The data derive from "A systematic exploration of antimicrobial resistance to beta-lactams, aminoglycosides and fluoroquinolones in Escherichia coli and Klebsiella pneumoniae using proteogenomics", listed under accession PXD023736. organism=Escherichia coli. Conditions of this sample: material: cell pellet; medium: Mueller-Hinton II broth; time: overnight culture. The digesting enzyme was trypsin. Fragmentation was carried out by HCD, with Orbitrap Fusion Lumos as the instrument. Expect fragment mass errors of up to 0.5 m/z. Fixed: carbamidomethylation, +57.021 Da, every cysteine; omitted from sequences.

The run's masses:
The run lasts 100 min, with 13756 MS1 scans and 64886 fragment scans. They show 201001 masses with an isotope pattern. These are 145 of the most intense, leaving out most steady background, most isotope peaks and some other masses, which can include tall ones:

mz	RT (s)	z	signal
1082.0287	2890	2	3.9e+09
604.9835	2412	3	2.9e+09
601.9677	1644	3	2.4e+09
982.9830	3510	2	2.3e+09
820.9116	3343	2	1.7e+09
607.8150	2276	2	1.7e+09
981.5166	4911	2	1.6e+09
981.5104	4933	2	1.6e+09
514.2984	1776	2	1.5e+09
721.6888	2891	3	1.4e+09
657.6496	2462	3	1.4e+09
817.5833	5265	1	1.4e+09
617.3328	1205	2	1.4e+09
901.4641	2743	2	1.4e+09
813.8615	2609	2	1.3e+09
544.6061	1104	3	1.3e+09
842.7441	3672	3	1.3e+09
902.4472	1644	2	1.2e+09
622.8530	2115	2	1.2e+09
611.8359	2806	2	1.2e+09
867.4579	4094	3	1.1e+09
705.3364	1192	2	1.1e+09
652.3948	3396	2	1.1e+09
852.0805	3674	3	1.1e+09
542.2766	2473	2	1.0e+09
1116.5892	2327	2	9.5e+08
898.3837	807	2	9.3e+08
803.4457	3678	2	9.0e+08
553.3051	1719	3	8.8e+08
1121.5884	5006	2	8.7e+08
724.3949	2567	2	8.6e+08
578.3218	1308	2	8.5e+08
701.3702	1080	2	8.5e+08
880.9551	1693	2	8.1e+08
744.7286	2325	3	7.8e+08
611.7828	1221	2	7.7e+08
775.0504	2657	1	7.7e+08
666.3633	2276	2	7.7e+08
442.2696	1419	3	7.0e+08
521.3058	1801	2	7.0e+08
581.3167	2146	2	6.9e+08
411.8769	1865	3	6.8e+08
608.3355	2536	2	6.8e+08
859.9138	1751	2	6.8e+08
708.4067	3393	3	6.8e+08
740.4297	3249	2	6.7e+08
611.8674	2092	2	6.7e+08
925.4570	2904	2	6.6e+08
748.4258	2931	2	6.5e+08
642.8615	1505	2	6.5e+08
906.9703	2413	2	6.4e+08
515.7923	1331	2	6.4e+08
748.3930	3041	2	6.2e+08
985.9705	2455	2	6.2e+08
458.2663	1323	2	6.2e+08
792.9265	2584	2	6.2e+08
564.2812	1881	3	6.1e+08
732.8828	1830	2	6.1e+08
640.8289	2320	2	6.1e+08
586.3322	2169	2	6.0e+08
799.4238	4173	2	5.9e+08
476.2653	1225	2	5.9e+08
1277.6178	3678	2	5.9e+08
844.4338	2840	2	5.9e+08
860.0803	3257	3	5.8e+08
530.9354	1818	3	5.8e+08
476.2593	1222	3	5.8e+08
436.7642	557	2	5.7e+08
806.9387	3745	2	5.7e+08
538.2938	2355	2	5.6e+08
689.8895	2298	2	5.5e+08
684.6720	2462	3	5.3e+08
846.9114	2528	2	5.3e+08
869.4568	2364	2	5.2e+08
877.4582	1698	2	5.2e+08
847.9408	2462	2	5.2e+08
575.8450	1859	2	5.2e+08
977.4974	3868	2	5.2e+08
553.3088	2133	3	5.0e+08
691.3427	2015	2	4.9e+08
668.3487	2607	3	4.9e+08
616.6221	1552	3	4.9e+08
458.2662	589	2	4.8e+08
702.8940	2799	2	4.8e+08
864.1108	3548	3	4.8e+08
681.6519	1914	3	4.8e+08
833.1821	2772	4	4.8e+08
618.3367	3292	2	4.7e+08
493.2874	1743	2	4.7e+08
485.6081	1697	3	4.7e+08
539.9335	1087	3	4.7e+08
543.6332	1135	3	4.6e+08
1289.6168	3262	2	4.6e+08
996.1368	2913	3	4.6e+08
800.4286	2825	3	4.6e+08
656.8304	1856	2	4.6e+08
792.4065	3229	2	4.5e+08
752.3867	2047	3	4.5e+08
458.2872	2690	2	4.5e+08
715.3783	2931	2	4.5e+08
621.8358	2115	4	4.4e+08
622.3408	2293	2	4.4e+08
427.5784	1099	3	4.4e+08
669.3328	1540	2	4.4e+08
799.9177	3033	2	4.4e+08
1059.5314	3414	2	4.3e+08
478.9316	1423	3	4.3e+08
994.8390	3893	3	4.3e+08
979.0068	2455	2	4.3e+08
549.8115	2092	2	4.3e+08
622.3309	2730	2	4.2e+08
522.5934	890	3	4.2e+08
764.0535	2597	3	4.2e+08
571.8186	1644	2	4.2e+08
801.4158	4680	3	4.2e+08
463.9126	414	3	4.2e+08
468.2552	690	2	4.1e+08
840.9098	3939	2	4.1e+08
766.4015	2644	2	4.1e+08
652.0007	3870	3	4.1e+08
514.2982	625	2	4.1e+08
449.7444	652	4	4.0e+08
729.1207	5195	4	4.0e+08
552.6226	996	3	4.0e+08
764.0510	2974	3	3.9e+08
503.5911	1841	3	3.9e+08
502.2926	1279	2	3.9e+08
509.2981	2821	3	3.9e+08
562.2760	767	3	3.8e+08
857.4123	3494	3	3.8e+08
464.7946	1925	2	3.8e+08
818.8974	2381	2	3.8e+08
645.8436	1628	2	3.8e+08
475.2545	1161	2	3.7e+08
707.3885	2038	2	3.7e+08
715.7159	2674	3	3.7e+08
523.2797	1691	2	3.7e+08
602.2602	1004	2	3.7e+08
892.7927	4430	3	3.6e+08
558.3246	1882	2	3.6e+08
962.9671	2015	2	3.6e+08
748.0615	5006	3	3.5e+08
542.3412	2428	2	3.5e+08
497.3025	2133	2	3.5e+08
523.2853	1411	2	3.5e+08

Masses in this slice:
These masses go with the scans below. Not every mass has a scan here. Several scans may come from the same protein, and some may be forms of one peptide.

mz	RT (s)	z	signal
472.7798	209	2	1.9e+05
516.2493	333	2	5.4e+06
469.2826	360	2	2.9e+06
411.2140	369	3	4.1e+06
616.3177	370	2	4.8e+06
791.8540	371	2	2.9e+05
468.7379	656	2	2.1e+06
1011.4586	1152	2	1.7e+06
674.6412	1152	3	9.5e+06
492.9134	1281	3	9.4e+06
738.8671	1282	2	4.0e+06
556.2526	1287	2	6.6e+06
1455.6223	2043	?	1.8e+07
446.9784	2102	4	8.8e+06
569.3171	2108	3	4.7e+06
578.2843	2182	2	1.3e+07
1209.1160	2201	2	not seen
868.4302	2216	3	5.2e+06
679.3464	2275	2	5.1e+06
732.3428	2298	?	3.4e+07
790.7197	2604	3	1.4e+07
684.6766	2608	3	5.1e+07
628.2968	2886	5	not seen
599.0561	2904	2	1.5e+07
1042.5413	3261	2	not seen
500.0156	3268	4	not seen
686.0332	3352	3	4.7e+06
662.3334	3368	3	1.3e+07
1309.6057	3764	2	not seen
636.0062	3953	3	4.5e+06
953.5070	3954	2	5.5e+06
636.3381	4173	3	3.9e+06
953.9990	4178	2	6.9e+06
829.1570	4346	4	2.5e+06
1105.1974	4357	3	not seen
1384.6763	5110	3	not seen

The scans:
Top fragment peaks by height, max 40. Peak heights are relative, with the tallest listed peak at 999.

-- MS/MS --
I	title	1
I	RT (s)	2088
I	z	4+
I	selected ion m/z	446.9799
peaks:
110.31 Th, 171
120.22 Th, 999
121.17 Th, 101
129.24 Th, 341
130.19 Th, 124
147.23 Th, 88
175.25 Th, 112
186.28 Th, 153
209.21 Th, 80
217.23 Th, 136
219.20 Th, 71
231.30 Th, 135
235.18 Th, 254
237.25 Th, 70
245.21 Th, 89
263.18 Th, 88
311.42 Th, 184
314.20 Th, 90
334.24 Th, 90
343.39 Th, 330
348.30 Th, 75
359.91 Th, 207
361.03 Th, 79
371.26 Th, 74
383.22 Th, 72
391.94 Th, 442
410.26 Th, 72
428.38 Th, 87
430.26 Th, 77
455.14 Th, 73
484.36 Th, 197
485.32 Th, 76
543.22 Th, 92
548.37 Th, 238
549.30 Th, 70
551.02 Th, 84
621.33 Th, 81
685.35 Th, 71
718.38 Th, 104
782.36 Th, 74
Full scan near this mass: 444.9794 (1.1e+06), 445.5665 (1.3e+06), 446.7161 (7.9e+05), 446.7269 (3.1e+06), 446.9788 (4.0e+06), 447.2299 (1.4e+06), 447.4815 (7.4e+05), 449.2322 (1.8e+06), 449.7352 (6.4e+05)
ID: FDEGKLPTDPHLM(ox)LR (0.90)
Fragment matches:
mz,ion
175.25,y1
685.35,y5
343.39,y5^2
782.36,y6
263.18,b2
551.02,b10^2
245.21,b2-H2O
235.18,a2
391.94,y6^2 or b3
548.37,y4 or y9^2
110.31,immonium H
120.22,immonium F

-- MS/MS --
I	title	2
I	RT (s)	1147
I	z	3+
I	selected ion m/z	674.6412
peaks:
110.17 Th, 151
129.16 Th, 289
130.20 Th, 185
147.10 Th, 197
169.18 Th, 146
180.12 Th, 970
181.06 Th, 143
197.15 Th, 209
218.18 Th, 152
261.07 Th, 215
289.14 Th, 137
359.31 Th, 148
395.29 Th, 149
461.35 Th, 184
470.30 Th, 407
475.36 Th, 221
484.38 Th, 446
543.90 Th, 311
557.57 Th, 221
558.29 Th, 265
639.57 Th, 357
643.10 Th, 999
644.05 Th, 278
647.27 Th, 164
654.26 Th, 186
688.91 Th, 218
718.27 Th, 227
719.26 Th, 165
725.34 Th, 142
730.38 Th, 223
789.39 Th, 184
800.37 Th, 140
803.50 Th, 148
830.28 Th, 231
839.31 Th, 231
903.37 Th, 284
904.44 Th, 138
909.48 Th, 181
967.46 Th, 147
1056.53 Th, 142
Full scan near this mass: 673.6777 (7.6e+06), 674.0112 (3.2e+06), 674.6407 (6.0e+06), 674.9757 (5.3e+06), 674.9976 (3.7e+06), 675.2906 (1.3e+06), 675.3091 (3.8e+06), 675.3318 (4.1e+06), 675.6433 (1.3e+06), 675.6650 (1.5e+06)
ID: LM(ox)ETLNQCINAGHEM(ox)TK (0.90)
Fragment matches:
mz,ion
147.10,y1
789.39,y7
903.37,y8
261.07,b2
129.16,y1-H2O
395.29,y3 or y7^2
718.27,y6 or b6
110.17,immonium H
904.44,y8 13C

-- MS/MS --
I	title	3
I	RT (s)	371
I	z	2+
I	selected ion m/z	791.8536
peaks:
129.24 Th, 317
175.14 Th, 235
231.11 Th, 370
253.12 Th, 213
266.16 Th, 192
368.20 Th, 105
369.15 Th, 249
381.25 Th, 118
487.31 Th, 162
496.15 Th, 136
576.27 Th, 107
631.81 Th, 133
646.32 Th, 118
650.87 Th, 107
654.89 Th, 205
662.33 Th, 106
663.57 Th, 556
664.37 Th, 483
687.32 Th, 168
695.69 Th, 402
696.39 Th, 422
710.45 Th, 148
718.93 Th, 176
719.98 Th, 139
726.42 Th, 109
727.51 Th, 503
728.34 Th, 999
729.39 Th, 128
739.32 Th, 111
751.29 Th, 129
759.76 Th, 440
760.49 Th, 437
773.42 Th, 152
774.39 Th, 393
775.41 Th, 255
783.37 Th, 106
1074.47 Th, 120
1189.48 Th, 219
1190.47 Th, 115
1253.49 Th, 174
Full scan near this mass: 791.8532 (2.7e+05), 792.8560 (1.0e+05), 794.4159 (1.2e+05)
ID: KHDDFVDRM(ox)M(ox)EK (0.90)
Fragment matches:
mz,ion
726.42,y5
266.16,b2
381.25,b3
496.15,b4
129.24,y1-H2O
718.93,b11^2 or y11-H2O^2

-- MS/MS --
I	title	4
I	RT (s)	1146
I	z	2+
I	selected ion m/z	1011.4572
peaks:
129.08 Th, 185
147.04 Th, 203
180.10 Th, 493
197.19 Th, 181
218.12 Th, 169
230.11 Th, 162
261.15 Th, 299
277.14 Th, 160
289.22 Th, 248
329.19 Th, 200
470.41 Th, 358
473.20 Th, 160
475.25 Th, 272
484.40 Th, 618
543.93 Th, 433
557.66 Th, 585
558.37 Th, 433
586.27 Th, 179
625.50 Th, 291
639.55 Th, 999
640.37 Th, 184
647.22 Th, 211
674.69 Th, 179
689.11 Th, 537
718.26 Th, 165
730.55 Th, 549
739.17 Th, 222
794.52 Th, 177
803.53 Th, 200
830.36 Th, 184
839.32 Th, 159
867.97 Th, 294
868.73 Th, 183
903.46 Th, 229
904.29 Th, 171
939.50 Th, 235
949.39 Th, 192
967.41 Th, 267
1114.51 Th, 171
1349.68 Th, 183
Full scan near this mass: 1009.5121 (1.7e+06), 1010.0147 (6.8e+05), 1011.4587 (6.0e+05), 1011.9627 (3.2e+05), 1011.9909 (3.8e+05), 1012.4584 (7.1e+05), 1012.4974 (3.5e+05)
Same neutral mass as scan 2, in a different charge state and at about the same time. Recurring here: scan 2's b2, y1 and y8.
ID: LM(ox)ETLNQCINAGHEM(ox)TK (0.90)
Fragment matches:
mz,ion
147.04,y1
903.46,y8
261.15,b2
129.08,y1-H2O
230.11,y2-H2O
473.20,b4-H2O
586.27,b5-H2O
718.26,y6 or b6

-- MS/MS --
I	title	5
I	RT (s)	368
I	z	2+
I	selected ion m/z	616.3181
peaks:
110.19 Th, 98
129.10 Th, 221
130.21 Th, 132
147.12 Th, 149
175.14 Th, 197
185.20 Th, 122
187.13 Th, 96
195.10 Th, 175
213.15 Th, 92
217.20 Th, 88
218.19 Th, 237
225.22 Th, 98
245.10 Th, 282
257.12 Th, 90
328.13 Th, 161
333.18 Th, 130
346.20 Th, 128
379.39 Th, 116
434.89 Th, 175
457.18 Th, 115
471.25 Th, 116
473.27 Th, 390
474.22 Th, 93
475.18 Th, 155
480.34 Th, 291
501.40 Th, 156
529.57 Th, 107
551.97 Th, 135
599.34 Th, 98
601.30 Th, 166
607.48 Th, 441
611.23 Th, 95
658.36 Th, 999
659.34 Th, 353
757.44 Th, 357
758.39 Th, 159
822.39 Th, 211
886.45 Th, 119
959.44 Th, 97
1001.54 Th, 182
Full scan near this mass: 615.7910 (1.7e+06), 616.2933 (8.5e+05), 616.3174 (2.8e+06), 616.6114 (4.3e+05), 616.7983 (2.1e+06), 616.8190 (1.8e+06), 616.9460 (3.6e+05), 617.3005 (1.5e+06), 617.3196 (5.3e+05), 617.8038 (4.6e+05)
ID: ETDEVGKGQIR (0.99)
Fragment matches:
mz,ion
175.14,y1
473.27,y4
601.30,y5
658.36,y6
757.44,y7
379.39,y7^2
886.45,y8
1001.54,y9
501.40,y9^2
551.97,y10^2
346.20,b3
475.18,b4
213.15,b2-H2O
328.13,b3-H2O
457.18,b4-H2O
607.48,parent-H2O^2
474.22,y4 13C
659.34,y6 13C
758.39,y7 13C

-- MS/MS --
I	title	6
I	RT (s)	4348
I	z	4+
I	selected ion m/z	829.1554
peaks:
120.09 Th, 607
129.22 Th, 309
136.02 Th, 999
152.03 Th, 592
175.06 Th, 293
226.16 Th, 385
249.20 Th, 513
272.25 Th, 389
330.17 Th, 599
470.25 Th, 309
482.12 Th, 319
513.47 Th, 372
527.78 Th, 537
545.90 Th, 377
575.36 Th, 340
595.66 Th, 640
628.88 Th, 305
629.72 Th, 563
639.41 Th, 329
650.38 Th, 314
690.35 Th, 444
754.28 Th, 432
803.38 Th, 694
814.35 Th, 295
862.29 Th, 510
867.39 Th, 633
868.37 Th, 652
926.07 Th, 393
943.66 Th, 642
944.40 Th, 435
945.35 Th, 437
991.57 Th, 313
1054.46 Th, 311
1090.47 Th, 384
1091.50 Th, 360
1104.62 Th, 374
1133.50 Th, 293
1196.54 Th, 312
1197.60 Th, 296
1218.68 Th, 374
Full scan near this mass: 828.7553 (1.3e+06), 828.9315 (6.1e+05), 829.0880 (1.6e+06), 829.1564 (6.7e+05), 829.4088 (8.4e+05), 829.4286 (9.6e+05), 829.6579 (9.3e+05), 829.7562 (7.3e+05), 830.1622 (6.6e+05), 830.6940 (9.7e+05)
ID: SPVNDHPFCLFNPQEDAQILEKEYGIPR (0.90)
Fragment matches:
mz,ion
175.06,y1
272.25,y2
862.29,y7
991.57,y8
1104.62,y9
943.66,y16^2
629.72,y16^3
754.28,y19^3
513.47,b5
650.38,b6
1054.46,b9
527.78,b9^2
120.09,immonium F
136.02,immonium Y

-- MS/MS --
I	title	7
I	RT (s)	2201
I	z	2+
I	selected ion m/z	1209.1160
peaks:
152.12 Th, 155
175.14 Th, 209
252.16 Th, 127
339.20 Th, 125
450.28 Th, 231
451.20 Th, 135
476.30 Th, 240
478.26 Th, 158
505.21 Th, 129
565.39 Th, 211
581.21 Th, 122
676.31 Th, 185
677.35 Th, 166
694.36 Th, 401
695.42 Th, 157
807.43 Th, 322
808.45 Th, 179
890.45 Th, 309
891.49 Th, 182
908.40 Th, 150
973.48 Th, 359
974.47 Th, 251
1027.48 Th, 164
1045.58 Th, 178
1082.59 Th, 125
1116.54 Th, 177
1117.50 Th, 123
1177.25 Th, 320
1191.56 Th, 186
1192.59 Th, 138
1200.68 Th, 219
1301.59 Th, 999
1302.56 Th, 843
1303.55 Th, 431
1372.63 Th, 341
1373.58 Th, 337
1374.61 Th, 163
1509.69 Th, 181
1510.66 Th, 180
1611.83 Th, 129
ID: LLNHSELTHAPCAPGTLETLSR (0.99)
Fragment matches:
mz,ion
175.14,y1
476.30,y4
973.48,y9
1301.59,y12
1372.63,y13
1509.69,y14
478.26,b4
565.39,b5
694.36,b6
807.43,b7
908.40,b8
1045.58,b9
1116.54,b10
676.31,b6-H2O
890.45,b8-H2O
450.28,a4
1027.48,b9-H2O or y10-NH3
695.42,b6 13C
808.45,b7 13C
974.47,y9 13C
1117.50,b10 13C
1302.56,y12 13C
1510.66,y14 13C

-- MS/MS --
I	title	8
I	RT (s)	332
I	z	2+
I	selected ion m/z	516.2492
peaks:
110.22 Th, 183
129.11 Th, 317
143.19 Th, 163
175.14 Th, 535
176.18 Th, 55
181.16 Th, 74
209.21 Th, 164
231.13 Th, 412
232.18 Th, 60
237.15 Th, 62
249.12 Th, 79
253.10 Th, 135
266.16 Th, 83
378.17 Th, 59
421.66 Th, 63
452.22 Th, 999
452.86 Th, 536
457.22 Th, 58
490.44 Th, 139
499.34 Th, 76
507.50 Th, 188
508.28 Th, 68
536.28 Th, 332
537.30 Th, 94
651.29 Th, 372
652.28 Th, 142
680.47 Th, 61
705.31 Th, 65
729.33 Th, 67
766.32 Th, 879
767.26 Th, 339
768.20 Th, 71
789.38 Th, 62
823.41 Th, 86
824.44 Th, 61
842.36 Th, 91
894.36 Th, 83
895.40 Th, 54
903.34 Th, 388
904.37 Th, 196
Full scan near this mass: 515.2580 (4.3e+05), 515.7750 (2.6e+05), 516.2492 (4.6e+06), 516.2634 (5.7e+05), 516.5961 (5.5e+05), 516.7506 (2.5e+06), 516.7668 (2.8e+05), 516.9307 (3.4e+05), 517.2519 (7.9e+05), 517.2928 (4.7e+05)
ID: KHDDFVDR (0.99)
Fragment matches:
mz,ion
175.14,y1
536.28,y4
651.29,y5
766.32,y6
903.34,y7
452.22,y7^2
266.16,b2
249.12,b2-NH3
507.50,parent-H2O^2
110.22,immonium H
537.30,y4 13C
652.28,y5 13C
767.26,y6 13C
904.37,y7 13C

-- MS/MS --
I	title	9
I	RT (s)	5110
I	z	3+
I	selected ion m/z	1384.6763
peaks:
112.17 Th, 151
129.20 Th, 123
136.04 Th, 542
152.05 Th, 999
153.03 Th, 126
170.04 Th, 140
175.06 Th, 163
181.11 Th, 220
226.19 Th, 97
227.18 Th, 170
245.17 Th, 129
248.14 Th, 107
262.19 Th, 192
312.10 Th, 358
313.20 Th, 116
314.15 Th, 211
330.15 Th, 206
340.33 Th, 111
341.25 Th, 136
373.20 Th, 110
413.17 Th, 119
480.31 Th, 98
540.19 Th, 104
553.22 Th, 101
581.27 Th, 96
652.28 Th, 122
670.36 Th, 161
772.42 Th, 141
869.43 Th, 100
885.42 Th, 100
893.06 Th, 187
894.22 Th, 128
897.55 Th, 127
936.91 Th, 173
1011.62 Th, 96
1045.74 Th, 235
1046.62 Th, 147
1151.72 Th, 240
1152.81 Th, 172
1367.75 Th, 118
ID: NM(ox)PESPEIFEQAM(ox)SNLPDAFSPQLLFLDADRNTLIR (0.60)
Fragment matches:
mz,ion
175.06,y1
772.42,y6
893.06,y15^2
1045.74,y18^2
1151.72,y20^2
262.19,b2
869.43,y7-H2O or b15^2

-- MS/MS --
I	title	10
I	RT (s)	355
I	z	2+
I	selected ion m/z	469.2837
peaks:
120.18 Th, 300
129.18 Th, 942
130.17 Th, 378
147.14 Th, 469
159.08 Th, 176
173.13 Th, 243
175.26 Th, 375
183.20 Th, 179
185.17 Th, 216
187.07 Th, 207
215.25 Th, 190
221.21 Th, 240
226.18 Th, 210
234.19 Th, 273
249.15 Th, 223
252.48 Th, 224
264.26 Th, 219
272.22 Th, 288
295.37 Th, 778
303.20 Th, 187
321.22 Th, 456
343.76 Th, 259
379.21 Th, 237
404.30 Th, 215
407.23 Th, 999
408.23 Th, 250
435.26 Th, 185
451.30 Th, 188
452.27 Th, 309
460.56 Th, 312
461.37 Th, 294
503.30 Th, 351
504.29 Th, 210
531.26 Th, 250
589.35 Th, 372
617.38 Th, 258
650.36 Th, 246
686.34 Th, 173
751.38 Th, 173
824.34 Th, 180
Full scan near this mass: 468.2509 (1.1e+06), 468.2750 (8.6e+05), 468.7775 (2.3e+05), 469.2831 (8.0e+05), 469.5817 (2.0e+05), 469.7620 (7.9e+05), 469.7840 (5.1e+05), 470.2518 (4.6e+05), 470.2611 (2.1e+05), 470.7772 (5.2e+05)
ID: RLHPLSSK (0.85)
Fragment matches:
mz,ion
147.14,y1
234.19,y2
321.22,y3
531.26,y5
407.23,b3
617.38,b5
303.20,y3-H2O
650.36,y6-H2O
686.34,b6-H2O
379.21,a3
129.18,a1 or y1-H2O
460.56,parent-H2O^2
408.23,b3 13C

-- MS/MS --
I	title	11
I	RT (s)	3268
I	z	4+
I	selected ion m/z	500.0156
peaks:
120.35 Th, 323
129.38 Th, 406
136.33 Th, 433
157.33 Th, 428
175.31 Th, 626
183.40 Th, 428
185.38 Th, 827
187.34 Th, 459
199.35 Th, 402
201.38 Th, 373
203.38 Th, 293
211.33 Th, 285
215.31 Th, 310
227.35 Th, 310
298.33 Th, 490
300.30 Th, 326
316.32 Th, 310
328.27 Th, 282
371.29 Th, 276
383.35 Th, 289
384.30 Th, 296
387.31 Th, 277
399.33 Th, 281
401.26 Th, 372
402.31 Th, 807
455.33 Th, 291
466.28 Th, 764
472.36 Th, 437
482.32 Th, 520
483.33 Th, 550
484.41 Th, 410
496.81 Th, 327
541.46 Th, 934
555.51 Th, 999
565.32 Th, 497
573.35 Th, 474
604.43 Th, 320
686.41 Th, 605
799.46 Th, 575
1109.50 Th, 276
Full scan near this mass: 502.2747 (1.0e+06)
ID: LAEFHHFNLPLLVGM(ox)SR (0.90)
Fragment matches:
mz,ion
175.31,y1
466.28,y4
565.32,y5
185.38,b2
1109.50,b9
555.51,b9^2
157.33,a2
120.35,immonium F

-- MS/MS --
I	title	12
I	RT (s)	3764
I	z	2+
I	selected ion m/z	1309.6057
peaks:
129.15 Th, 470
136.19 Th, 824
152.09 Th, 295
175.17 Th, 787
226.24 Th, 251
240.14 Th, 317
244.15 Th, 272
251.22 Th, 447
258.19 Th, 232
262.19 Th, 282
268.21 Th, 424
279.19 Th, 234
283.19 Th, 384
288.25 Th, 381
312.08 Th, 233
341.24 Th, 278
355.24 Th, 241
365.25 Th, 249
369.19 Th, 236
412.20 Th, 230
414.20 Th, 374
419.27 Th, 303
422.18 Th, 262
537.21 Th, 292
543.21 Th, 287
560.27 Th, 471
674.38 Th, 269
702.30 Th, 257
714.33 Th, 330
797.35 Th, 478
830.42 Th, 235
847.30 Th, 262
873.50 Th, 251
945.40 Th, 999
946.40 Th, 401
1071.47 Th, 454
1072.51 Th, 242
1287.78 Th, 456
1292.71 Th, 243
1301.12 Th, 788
ID: (pyro)-QRYEAAKDEEFTLQEFLTTCR (0.90)
Fragment matches:
mz,ion
175.17,y1
537.21,y4
797.35,y6
268.21,b2
560.27,b4
702.30,b6
830.42,b7
945.40,b8
414.20,b3-NH3
543.21,b4-NH3
240.14,a2
674.38,a6
136.19,immonium Y
946.40,b8 13C

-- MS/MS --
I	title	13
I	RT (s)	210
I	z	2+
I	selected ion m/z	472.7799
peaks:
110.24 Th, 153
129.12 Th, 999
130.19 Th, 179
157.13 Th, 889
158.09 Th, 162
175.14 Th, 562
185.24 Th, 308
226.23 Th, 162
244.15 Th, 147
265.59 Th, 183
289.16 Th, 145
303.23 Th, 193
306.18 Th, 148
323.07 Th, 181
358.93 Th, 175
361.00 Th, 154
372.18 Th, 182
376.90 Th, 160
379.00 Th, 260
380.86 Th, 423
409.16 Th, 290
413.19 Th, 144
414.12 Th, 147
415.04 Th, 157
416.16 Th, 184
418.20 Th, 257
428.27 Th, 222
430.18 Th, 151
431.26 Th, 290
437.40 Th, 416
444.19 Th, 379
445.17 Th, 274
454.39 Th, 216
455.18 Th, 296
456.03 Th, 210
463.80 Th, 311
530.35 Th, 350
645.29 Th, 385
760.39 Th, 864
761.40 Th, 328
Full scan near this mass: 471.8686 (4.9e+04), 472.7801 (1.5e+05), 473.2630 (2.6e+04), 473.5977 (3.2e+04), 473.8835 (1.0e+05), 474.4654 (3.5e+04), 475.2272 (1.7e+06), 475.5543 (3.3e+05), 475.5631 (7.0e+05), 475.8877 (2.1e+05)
ID: ALDDVKKR (0.99)
Fragment matches:
mz,ion
175.14,y1
303.23,y2
431.26,y3
530.35,y4
265.59,y4^2
645.29,y5
760.39,y6
380.86,y6^2
437.40,y7^2
185.24,b2
415.04,b4
413.19,y3-H2O
157.13,a2
463.80,parent-H2O^2
761.40,y6 13C

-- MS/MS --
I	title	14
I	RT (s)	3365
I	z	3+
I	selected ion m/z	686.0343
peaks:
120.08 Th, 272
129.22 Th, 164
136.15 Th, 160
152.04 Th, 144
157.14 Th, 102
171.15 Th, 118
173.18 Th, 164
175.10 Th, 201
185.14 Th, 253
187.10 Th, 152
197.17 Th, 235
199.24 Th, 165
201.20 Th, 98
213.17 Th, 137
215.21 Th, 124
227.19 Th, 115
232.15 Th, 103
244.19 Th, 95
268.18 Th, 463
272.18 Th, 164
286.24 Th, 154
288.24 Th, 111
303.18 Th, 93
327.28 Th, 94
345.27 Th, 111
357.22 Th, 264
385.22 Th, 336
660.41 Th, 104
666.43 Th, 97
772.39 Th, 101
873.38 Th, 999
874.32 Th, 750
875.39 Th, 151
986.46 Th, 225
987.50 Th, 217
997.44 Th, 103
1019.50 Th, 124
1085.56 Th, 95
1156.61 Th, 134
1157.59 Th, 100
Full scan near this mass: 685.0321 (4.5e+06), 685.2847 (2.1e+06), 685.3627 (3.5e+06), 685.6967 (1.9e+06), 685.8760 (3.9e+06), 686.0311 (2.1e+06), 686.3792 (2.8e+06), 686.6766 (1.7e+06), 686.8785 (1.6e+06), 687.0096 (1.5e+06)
ID: LSGSLACAVIAAM(ox)QGAHIIR at M+1 (0.85)
Fragment matches:
mz,ion
175.10,y1
288.24,y2
666.43,y6
201.20,b2
345.27,b4
157.14,y1-H2O
327.28,b4-H2O
173.18,a2 or b4^2

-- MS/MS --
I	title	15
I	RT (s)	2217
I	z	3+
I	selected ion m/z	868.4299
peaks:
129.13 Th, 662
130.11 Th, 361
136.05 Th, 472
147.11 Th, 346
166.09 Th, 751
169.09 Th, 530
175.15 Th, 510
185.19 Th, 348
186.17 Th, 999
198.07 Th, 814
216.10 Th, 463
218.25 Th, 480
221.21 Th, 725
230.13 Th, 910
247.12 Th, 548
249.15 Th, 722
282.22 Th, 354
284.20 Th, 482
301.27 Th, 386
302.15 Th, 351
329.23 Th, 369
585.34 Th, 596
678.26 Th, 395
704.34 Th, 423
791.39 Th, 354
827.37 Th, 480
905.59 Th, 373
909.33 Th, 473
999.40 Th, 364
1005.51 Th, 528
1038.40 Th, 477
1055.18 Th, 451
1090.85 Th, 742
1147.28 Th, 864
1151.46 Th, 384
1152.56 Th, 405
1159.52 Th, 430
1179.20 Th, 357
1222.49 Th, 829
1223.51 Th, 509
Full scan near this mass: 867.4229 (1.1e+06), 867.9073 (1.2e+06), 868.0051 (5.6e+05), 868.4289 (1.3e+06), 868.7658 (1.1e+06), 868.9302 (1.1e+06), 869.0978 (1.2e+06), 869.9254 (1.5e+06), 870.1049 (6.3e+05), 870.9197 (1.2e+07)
ID: VM(ox)LAESM(ox)RPEHEGVTILSSSELR (0.90)
Fragment matches:
mz,ion
175.15,y1
678.26,y6
791.39,y7
1005.51,y9
827.37,y15^2
905.59,y16^2
1179.20,y21^2
247.12,b2

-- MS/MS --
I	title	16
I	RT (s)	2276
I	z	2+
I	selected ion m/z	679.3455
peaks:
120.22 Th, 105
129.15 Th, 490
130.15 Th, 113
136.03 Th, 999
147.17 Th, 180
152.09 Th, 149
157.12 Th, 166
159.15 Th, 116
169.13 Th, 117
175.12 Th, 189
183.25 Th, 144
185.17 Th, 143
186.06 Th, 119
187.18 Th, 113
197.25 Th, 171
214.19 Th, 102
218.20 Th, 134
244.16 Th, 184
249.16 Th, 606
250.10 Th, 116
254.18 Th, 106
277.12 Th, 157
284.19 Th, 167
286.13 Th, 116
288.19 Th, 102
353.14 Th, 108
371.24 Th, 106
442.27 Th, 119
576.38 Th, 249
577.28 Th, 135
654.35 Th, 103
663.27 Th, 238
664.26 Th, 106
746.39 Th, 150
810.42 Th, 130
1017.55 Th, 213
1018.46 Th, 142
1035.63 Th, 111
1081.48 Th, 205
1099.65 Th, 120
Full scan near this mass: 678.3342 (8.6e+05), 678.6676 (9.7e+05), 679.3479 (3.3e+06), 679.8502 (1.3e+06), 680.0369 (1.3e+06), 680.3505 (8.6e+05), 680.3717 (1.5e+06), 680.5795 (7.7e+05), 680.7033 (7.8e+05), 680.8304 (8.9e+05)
ID: YLGTIM(ox)SPW(kyn)AAK (0.85)
Fragment matches:
mz,ion
147.17,y1
218.20,y2
576.38,y5
663.27,y6
810.42,y7
1081.48,y10
277.12,b2
129.15,y1-H2O
249.16,a2
664.26,y6 13C

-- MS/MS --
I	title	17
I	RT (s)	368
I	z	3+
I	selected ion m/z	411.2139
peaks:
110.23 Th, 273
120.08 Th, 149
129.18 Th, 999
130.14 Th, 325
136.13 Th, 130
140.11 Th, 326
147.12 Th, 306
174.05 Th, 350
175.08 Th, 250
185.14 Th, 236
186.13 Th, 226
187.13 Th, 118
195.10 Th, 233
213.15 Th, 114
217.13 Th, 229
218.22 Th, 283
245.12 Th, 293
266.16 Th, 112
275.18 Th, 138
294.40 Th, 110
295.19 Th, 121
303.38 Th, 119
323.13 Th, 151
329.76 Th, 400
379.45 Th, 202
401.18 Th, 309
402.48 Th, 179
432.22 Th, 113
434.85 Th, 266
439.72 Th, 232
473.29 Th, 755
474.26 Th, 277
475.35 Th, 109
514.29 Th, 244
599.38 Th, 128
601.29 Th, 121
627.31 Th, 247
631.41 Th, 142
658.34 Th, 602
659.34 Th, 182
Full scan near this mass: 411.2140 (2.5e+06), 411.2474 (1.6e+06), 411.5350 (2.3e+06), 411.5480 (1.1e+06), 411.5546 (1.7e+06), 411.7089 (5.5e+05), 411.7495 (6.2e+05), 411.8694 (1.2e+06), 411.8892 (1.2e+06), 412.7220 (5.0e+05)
The same neutral mass as scan 5, at another charge and at about the same time. The peaks in common include that scan's y4, y5, y6 and y7^2.
ID: ETDEVGKGQIR (0.99)
Fragment matches:
mz,ion
473.29,y4
601.29,y5
658.34,y6
329.76,y6^2
379.45,y7^2
631.41,b6
213.15,b2-H2O
474.26,y4 13C
659.34,y6 13C

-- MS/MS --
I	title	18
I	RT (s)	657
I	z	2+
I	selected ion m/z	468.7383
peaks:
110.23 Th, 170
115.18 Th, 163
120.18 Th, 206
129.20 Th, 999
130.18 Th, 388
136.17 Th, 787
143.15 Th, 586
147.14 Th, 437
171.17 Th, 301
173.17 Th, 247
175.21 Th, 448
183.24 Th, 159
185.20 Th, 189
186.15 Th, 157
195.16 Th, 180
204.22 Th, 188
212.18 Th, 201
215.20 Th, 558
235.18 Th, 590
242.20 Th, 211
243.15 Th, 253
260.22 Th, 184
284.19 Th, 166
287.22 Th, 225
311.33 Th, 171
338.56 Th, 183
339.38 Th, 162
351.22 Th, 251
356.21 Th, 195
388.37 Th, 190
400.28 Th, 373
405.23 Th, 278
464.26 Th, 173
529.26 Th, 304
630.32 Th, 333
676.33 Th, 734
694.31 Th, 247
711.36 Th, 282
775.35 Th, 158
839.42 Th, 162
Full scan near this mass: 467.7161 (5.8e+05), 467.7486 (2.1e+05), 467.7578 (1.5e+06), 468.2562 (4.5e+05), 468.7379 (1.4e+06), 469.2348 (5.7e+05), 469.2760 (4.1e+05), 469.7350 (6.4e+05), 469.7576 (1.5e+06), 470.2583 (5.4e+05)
ID: IETELM(ox)GK (0.99)
Fragment matches:
mz,ion
147.14,y1
204.22,y2
351.22,y3
464.26,y4
694.31,y6
243.15,b2
129.20,y1-H2O
215.20,a2

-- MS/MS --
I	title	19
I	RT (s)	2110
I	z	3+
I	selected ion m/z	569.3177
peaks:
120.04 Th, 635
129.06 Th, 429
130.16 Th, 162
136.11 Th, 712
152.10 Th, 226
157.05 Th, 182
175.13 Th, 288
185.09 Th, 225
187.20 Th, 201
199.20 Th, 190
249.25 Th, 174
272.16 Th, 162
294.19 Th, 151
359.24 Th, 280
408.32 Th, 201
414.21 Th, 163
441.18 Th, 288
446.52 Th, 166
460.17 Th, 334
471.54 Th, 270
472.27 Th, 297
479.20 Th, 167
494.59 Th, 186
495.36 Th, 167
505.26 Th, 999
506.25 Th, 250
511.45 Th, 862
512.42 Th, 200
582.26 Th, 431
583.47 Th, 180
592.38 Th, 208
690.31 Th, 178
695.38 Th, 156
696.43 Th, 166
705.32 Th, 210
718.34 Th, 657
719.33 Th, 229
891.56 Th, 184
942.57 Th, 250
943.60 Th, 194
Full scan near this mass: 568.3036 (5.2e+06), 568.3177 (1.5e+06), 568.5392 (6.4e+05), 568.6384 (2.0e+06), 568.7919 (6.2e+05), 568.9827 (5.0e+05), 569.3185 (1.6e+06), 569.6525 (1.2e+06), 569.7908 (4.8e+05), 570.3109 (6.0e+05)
ID: RAEDVFPPVIGVAAHK (0.90)
Fragment matches:
mz,ion
582.26,y6
695.38,y7
891.56,y9
446.52,y9^2
472.27,b4
718.34,b6
690.31,a6
129.06,a1 or y1-H2O
408.32,b7^2 or y4-H2O
120.04,immonium F
719.33,b6 13C

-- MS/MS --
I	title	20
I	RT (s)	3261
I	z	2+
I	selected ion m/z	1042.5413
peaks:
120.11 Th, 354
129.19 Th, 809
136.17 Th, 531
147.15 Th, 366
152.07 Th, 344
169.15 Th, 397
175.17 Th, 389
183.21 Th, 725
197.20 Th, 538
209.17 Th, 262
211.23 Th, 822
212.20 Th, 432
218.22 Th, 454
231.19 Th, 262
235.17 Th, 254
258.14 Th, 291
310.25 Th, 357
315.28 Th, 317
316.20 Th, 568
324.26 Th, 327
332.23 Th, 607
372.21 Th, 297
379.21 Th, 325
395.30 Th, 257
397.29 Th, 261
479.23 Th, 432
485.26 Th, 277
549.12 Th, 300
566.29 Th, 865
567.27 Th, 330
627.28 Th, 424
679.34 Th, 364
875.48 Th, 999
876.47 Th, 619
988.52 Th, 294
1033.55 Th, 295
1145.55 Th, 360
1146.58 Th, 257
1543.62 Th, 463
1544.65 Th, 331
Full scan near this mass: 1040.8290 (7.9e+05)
ID: KM(ox)FSNTEELLPVISFNAK (0.90)
Fragment matches:
mz,ion
147.15,y1
218.22,y2
332.23,y3
479.23,y4
566.29,y5
679.34,y6
875.48,y8
988.52,y9
129.19,y1-H2O
258.14,b2-H2O
395.30,a3
1033.55,parent-H2O^2
120.11,immonium F
567.27,y5 13C
876.47,y8 13C

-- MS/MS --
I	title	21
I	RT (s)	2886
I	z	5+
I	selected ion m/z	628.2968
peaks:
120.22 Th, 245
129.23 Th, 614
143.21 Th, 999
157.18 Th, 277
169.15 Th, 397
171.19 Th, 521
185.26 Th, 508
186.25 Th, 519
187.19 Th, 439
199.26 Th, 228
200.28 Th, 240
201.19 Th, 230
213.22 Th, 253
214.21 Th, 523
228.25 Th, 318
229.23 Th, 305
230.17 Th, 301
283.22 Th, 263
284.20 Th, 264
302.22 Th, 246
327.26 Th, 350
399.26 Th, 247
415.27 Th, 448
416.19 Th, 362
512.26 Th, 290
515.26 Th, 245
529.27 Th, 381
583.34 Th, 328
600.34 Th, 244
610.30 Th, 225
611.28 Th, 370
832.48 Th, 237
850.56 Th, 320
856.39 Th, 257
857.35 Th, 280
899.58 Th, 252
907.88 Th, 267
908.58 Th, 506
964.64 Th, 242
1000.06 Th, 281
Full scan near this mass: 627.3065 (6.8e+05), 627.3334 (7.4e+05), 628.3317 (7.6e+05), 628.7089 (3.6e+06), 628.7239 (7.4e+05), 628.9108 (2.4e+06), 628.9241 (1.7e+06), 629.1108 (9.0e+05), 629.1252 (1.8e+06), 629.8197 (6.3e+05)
ID: unknown

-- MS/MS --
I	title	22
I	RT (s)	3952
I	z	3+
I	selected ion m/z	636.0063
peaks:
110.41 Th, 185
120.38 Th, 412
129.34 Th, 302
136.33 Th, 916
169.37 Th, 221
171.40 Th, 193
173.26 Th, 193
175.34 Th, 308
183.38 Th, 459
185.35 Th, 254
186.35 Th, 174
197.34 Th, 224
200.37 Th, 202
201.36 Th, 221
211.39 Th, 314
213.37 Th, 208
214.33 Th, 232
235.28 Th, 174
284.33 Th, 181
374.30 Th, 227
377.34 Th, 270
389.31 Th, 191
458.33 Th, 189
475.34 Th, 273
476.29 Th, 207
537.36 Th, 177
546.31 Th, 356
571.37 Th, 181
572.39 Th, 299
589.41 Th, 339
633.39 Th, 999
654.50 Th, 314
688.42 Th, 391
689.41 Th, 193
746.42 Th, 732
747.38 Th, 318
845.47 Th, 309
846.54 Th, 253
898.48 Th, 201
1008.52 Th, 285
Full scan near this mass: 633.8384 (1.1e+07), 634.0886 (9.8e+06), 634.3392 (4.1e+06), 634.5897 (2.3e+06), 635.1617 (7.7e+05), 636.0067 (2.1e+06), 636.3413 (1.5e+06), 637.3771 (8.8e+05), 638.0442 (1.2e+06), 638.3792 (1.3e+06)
ID: SLM(ox)QLVPIYVLSANGER (0.99)
Fragment matches:
mz,ion
175.34,y1
475.34,y4
546.31,y5
633.39,y6
746.42,y7
845.47,y8
1008.52,y9
589.41,b5
688.42,b6
898.48,b8
571.37,b5-H2O
173.26,a2
458.33,b4-H2O or y4-NH3
136.33,immonium Y
689.41,b6 13C
747.38,y7 13C

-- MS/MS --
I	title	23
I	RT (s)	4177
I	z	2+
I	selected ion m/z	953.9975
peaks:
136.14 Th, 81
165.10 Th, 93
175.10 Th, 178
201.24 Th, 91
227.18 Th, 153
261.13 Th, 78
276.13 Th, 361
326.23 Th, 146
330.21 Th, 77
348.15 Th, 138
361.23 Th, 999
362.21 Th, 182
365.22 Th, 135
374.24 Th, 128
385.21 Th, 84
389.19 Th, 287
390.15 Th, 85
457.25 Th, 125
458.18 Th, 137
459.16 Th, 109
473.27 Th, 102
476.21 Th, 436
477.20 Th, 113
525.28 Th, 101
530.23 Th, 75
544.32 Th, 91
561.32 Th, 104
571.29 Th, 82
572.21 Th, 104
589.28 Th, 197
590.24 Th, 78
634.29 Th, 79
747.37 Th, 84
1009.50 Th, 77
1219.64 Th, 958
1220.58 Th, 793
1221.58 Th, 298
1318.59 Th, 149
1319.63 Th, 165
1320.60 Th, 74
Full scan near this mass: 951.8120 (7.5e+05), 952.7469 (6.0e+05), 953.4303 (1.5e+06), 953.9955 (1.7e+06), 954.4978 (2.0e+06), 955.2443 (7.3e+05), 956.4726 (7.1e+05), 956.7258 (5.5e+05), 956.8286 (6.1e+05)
ID: SLM(ox)QLVPIYVLSAN(deam)GER (0.65)
Fragment matches:
mz,ion
175.10,y1
361.23,y3
634.29,y6
747.37,y7
1009.50,y9
1219.64,y11
1318.59,y12
201.24,b2
348.15,b3
589.28,b5
530.23,y5-NH3
330.21,b3-H2O
571.29,b5-H2O
572.21,b5-NH3
561.32,a5
458.18,b4-H2O or y4-H2O
476.21,y4 or b4
136.14,immonium Y
362.21,y3 13C
590.24,b5 13C
1220.58,y11 13C

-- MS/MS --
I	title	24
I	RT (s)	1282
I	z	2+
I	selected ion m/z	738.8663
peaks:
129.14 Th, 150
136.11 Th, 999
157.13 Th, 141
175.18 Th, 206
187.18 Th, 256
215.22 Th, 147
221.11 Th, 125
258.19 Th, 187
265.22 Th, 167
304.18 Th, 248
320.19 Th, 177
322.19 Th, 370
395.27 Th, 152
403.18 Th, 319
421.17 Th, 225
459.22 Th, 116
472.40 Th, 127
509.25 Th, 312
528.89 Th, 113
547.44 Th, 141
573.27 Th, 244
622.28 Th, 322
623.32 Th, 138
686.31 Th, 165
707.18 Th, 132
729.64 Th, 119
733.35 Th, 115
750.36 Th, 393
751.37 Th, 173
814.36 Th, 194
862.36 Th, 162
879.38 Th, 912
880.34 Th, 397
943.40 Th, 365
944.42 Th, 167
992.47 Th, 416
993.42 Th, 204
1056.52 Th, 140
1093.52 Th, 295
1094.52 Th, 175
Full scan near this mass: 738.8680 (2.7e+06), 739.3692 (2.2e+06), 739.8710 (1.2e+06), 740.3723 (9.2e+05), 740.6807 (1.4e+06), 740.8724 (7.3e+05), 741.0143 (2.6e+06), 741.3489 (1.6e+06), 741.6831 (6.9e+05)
ID: VGYTIEQINHM(ox)R (0.99)
Fragment matches:
mz,ion
175.18,y1
322.19,y2
459.22,y3
573.27,y4
686.31,y5
814.36,y6
943.40,y7
472.40,y7^2
1056.52,y8
528.89,y8^2
157.13,b2
320.19,b3
421.17,b4
304.18,y2-H2O
403.18,b4-H2O
129.14,a2
136.11,immonium Y
944.42,y7 13C

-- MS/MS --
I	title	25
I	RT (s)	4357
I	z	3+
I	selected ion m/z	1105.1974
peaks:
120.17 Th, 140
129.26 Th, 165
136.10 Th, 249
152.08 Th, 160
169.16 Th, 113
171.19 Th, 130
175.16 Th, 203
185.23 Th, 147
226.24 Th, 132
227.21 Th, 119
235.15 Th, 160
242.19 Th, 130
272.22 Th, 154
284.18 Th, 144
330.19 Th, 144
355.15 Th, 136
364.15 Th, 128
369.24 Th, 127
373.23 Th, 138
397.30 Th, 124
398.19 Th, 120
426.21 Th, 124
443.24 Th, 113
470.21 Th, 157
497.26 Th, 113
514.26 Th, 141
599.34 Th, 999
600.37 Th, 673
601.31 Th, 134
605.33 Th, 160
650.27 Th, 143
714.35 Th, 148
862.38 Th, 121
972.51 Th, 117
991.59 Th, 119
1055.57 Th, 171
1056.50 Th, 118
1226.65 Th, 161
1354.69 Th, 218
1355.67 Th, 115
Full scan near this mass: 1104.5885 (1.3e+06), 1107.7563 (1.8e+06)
The same neutral mass as scan 6, in a different charge state and at about the same time. Shared peaks include that scan's b6, y1, y2, y7 and y8.
ID: SPVNDHPFCLFNPQEDAQILEKEYGIPR (0.90)
Fragment matches:
mz,ion
175.16,y1
272.22,y2
605.33,y5
862.38,y7
991.59,y8
185.23,b2
284.18,b3
650.27,b6
1226.65,b21^2
120.17,immonium F
136.10,immonium Y

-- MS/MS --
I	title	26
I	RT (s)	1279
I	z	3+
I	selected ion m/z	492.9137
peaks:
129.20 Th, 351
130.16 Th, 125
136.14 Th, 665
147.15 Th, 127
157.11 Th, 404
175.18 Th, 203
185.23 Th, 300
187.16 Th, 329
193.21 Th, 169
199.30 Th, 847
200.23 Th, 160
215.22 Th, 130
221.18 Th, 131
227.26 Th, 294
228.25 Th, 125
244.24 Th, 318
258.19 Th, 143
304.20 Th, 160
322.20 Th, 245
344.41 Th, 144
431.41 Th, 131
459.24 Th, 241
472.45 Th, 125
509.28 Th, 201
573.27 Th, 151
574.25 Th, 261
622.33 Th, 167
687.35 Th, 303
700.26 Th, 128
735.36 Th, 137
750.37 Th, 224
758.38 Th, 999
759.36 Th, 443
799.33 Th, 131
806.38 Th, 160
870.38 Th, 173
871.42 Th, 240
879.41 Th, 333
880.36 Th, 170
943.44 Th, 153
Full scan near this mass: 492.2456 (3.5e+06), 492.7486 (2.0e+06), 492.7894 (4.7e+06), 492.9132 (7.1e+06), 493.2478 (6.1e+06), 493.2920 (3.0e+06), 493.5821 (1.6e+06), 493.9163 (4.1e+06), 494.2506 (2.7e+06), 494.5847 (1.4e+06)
Same neutral mass as scan 24, in a different charge state and at about the same time. The peaks in common include that scan's b2, y1, y2, y3, y4, y7 and y7^2.
ID: VGYTIEQINHM(ox)R (0.99)
Fragment matches:
mz,ion
175.18,y1
322.20,y2
459.24,y3
573.27,y4
943.44,y7
472.45,y7^2
157.11,b2
304.20,y2-H2O
129.20,a2
136.14,immonium Y

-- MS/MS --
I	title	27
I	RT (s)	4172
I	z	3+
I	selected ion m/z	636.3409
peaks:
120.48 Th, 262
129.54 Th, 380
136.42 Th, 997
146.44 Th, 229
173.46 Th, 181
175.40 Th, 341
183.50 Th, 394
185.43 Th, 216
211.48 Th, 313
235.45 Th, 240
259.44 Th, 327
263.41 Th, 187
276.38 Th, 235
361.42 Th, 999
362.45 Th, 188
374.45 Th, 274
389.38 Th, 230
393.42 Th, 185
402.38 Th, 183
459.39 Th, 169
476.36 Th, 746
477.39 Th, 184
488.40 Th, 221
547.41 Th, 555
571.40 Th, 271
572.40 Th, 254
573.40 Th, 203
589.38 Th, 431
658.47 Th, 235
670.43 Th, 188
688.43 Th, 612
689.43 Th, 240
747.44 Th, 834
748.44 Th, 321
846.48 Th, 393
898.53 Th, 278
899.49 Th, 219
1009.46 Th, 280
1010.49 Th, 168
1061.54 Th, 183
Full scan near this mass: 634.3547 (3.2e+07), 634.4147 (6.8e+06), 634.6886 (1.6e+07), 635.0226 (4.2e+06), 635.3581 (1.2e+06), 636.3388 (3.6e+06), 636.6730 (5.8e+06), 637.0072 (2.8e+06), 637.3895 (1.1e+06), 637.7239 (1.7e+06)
Compared with scan 22, the neutral mass is about 1.00 Da heavier. The peaks in common include scan 22's b5, b6, b8 and y1.
ID: SLM(ox)QLVPIYVLSAN(deam)GER (0.95)
Fragment matches:
mz,ion
175.40,y1
361.42,y3
547.41,y5
747.44,y7
374.45,y7^2
846.48,y8
1009.46,y9
589.38,b5
688.43,b6
393.42,b7^2
898.53,b8
1061.54,b9
571.40,b5-H2O
670.43,b6-H2O
459.39,b4-NH3 or y4-NH3
476.36,y4 or b4
136.42,immonium Y
362.45,y3 13C
689.43,b6 13C
748.44,y7 13C
1010.49,y9 13C

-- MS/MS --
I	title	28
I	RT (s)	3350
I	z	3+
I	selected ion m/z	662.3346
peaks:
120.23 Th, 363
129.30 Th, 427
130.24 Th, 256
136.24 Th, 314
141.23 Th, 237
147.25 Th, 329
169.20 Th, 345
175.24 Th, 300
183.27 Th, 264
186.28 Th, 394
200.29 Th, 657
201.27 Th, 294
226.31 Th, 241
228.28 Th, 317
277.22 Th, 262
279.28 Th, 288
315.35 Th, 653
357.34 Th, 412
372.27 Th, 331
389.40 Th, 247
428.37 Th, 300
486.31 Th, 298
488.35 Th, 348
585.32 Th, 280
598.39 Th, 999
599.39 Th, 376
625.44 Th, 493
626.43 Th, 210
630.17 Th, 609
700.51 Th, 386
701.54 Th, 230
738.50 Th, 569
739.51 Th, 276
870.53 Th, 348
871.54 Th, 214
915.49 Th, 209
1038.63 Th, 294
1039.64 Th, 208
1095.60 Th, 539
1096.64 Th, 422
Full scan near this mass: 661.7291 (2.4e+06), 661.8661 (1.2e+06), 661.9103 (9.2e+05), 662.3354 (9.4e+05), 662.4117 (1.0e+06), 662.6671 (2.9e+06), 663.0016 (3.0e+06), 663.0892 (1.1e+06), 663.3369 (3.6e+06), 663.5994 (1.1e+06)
ID: ANQGIM(ox)EFVEM(ox)FKAPIK (0.90)
Fragment matches:
mz,ion
147.25,y1
357.34,y3
428.37,y4
186.28,b2
129.30,y1-H2O
169.20,b2-NH3
120.23,immonium F

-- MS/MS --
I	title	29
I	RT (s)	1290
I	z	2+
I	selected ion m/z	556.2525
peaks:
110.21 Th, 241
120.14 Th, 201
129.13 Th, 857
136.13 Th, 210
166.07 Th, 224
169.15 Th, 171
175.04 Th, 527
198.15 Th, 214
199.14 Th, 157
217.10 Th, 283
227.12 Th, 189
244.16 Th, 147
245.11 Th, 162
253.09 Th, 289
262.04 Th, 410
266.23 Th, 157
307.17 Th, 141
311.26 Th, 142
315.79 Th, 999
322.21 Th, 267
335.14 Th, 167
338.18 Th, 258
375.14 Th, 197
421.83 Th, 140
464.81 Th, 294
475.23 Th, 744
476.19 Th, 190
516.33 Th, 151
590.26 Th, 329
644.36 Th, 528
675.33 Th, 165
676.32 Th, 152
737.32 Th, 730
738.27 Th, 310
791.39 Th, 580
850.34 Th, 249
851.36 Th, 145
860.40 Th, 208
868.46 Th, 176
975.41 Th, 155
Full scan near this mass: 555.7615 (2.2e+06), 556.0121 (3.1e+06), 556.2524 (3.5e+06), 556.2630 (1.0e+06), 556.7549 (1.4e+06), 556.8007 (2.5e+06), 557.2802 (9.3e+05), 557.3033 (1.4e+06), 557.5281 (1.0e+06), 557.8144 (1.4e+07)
ID: M(ox)NIFDHYR (0.99)
Fragment matches:
mz,ion
175.04,y1
338.18,y2
475.23,y3
590.26,y4
737.32,y5
850.34,y6
262.04,b2
375.14,b3
244.16,b2-H2O
245.11,b2-NH3
120.14,immonium F
136.13,immonium Y
476.19,y3 13C
738.27,y5 13C
851.36,y6 13C

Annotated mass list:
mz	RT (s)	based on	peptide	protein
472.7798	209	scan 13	ALDDVKKR	elaB
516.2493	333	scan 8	KHDDFVDR	yeaG
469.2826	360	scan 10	RLHPLSSK	rapZ
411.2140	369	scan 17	ETDEVGKGQIR	sopA
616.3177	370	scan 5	ETDEVGKGQIR	sopA
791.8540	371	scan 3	KHDDFVDRM(ox)M(ox)EK	yeaG
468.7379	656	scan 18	IETELM(ox)GK	sopA
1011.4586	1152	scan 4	LM(ox)ETLNQCINAGHEM(ox)TK	sopA
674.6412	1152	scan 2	LM(ox)ETLNQCINAGHEM(ox)TK	sopA
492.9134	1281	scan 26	VGYTIEQINHM(ox)R	sopA
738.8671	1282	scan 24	VGYTIEQINHM(ox)R	sopA
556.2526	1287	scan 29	M(ox)NIFDHYR	yeaG
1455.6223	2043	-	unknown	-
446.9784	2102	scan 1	FDEGKLPTDPHLM(ox)LR	sopA
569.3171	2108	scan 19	RAEDVFPPVIGVAAHK	sopA
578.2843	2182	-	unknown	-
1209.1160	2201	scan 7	LLNHSELTHAPCAPGTLETLSR	yeaG
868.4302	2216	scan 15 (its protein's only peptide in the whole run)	VM(ox)LAESM(ox)RPEHEGVTILSSSELR	yraR (rests on one peptide)
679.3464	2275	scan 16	YLGTIM(ox)SPW(kyn)AAK	yeaG
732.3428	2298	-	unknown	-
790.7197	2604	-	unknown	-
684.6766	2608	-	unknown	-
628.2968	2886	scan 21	unknown	-
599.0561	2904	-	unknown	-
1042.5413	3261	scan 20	KM(ox)FSNTEELLPVISFNAK	yeaG
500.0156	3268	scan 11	LAEFHHFNLPLLVGM(ox)SR	folP
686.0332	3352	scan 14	LSGSLACAVIAAM(ox)QGAHIIR at M+1	folP
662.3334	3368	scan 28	ANQGIM(ox)EFVEM(ox)FKAPIK	yeaG
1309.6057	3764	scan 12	(pyro)-QRYEAAKDEEFTLQEFLTTCR	yeaG
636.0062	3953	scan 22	SLM(ox)QLVPIYVLSANGER	yeaG
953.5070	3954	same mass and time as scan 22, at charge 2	SLM(ox)QLVPIYVLSANGER	yeaG
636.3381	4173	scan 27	SLM(ox)QLVPIYVLSAN(deam)GER	yeaG
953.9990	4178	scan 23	SLM(ox)QLVPIYVLSAN(deam)GER (uncertain)	yeaG, if the peptide is right
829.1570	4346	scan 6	SPVNDHPFCLFNPQEDAQILEKEYGIPR	yeaG
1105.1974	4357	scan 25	SPVNDHPFCLFNPQEDAQILEKEYGIPR	yeaG
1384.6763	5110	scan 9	NM(ox)PESPEIFEQAM(ox)SNLPDAFSPQLLFLDADRNTLIR (uncertain)	rapZ, if the peptide is right

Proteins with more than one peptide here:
- Scans 1, 2, 4, 5, 17, 18, 19, 24 and 26: 6 peptides of Protein SopA (sopA, P62557). These scans cover residues 3-19, 80-91, 100-115, 203-225 and 334-344 of its 388 residues.
- Scans 3, 6, 7, 8, 12, 16, 20, 22, 25, 27, 28 and 29: 10 peptides of Serine/threonine kinase YeaG (yeaG, P0ACY5). These scans cover residues 1-29, 125-169, 171-182, 254-270, 345-366, 587-604 and 612-623 of its 644 residues. Scan 23 may belong here too.
- Scans 11 and 14: 2 peptides of Dihydropteroate synthase (folP, P0AC13). These scans cover residues 204-220 and 236-255 of its 282 residues.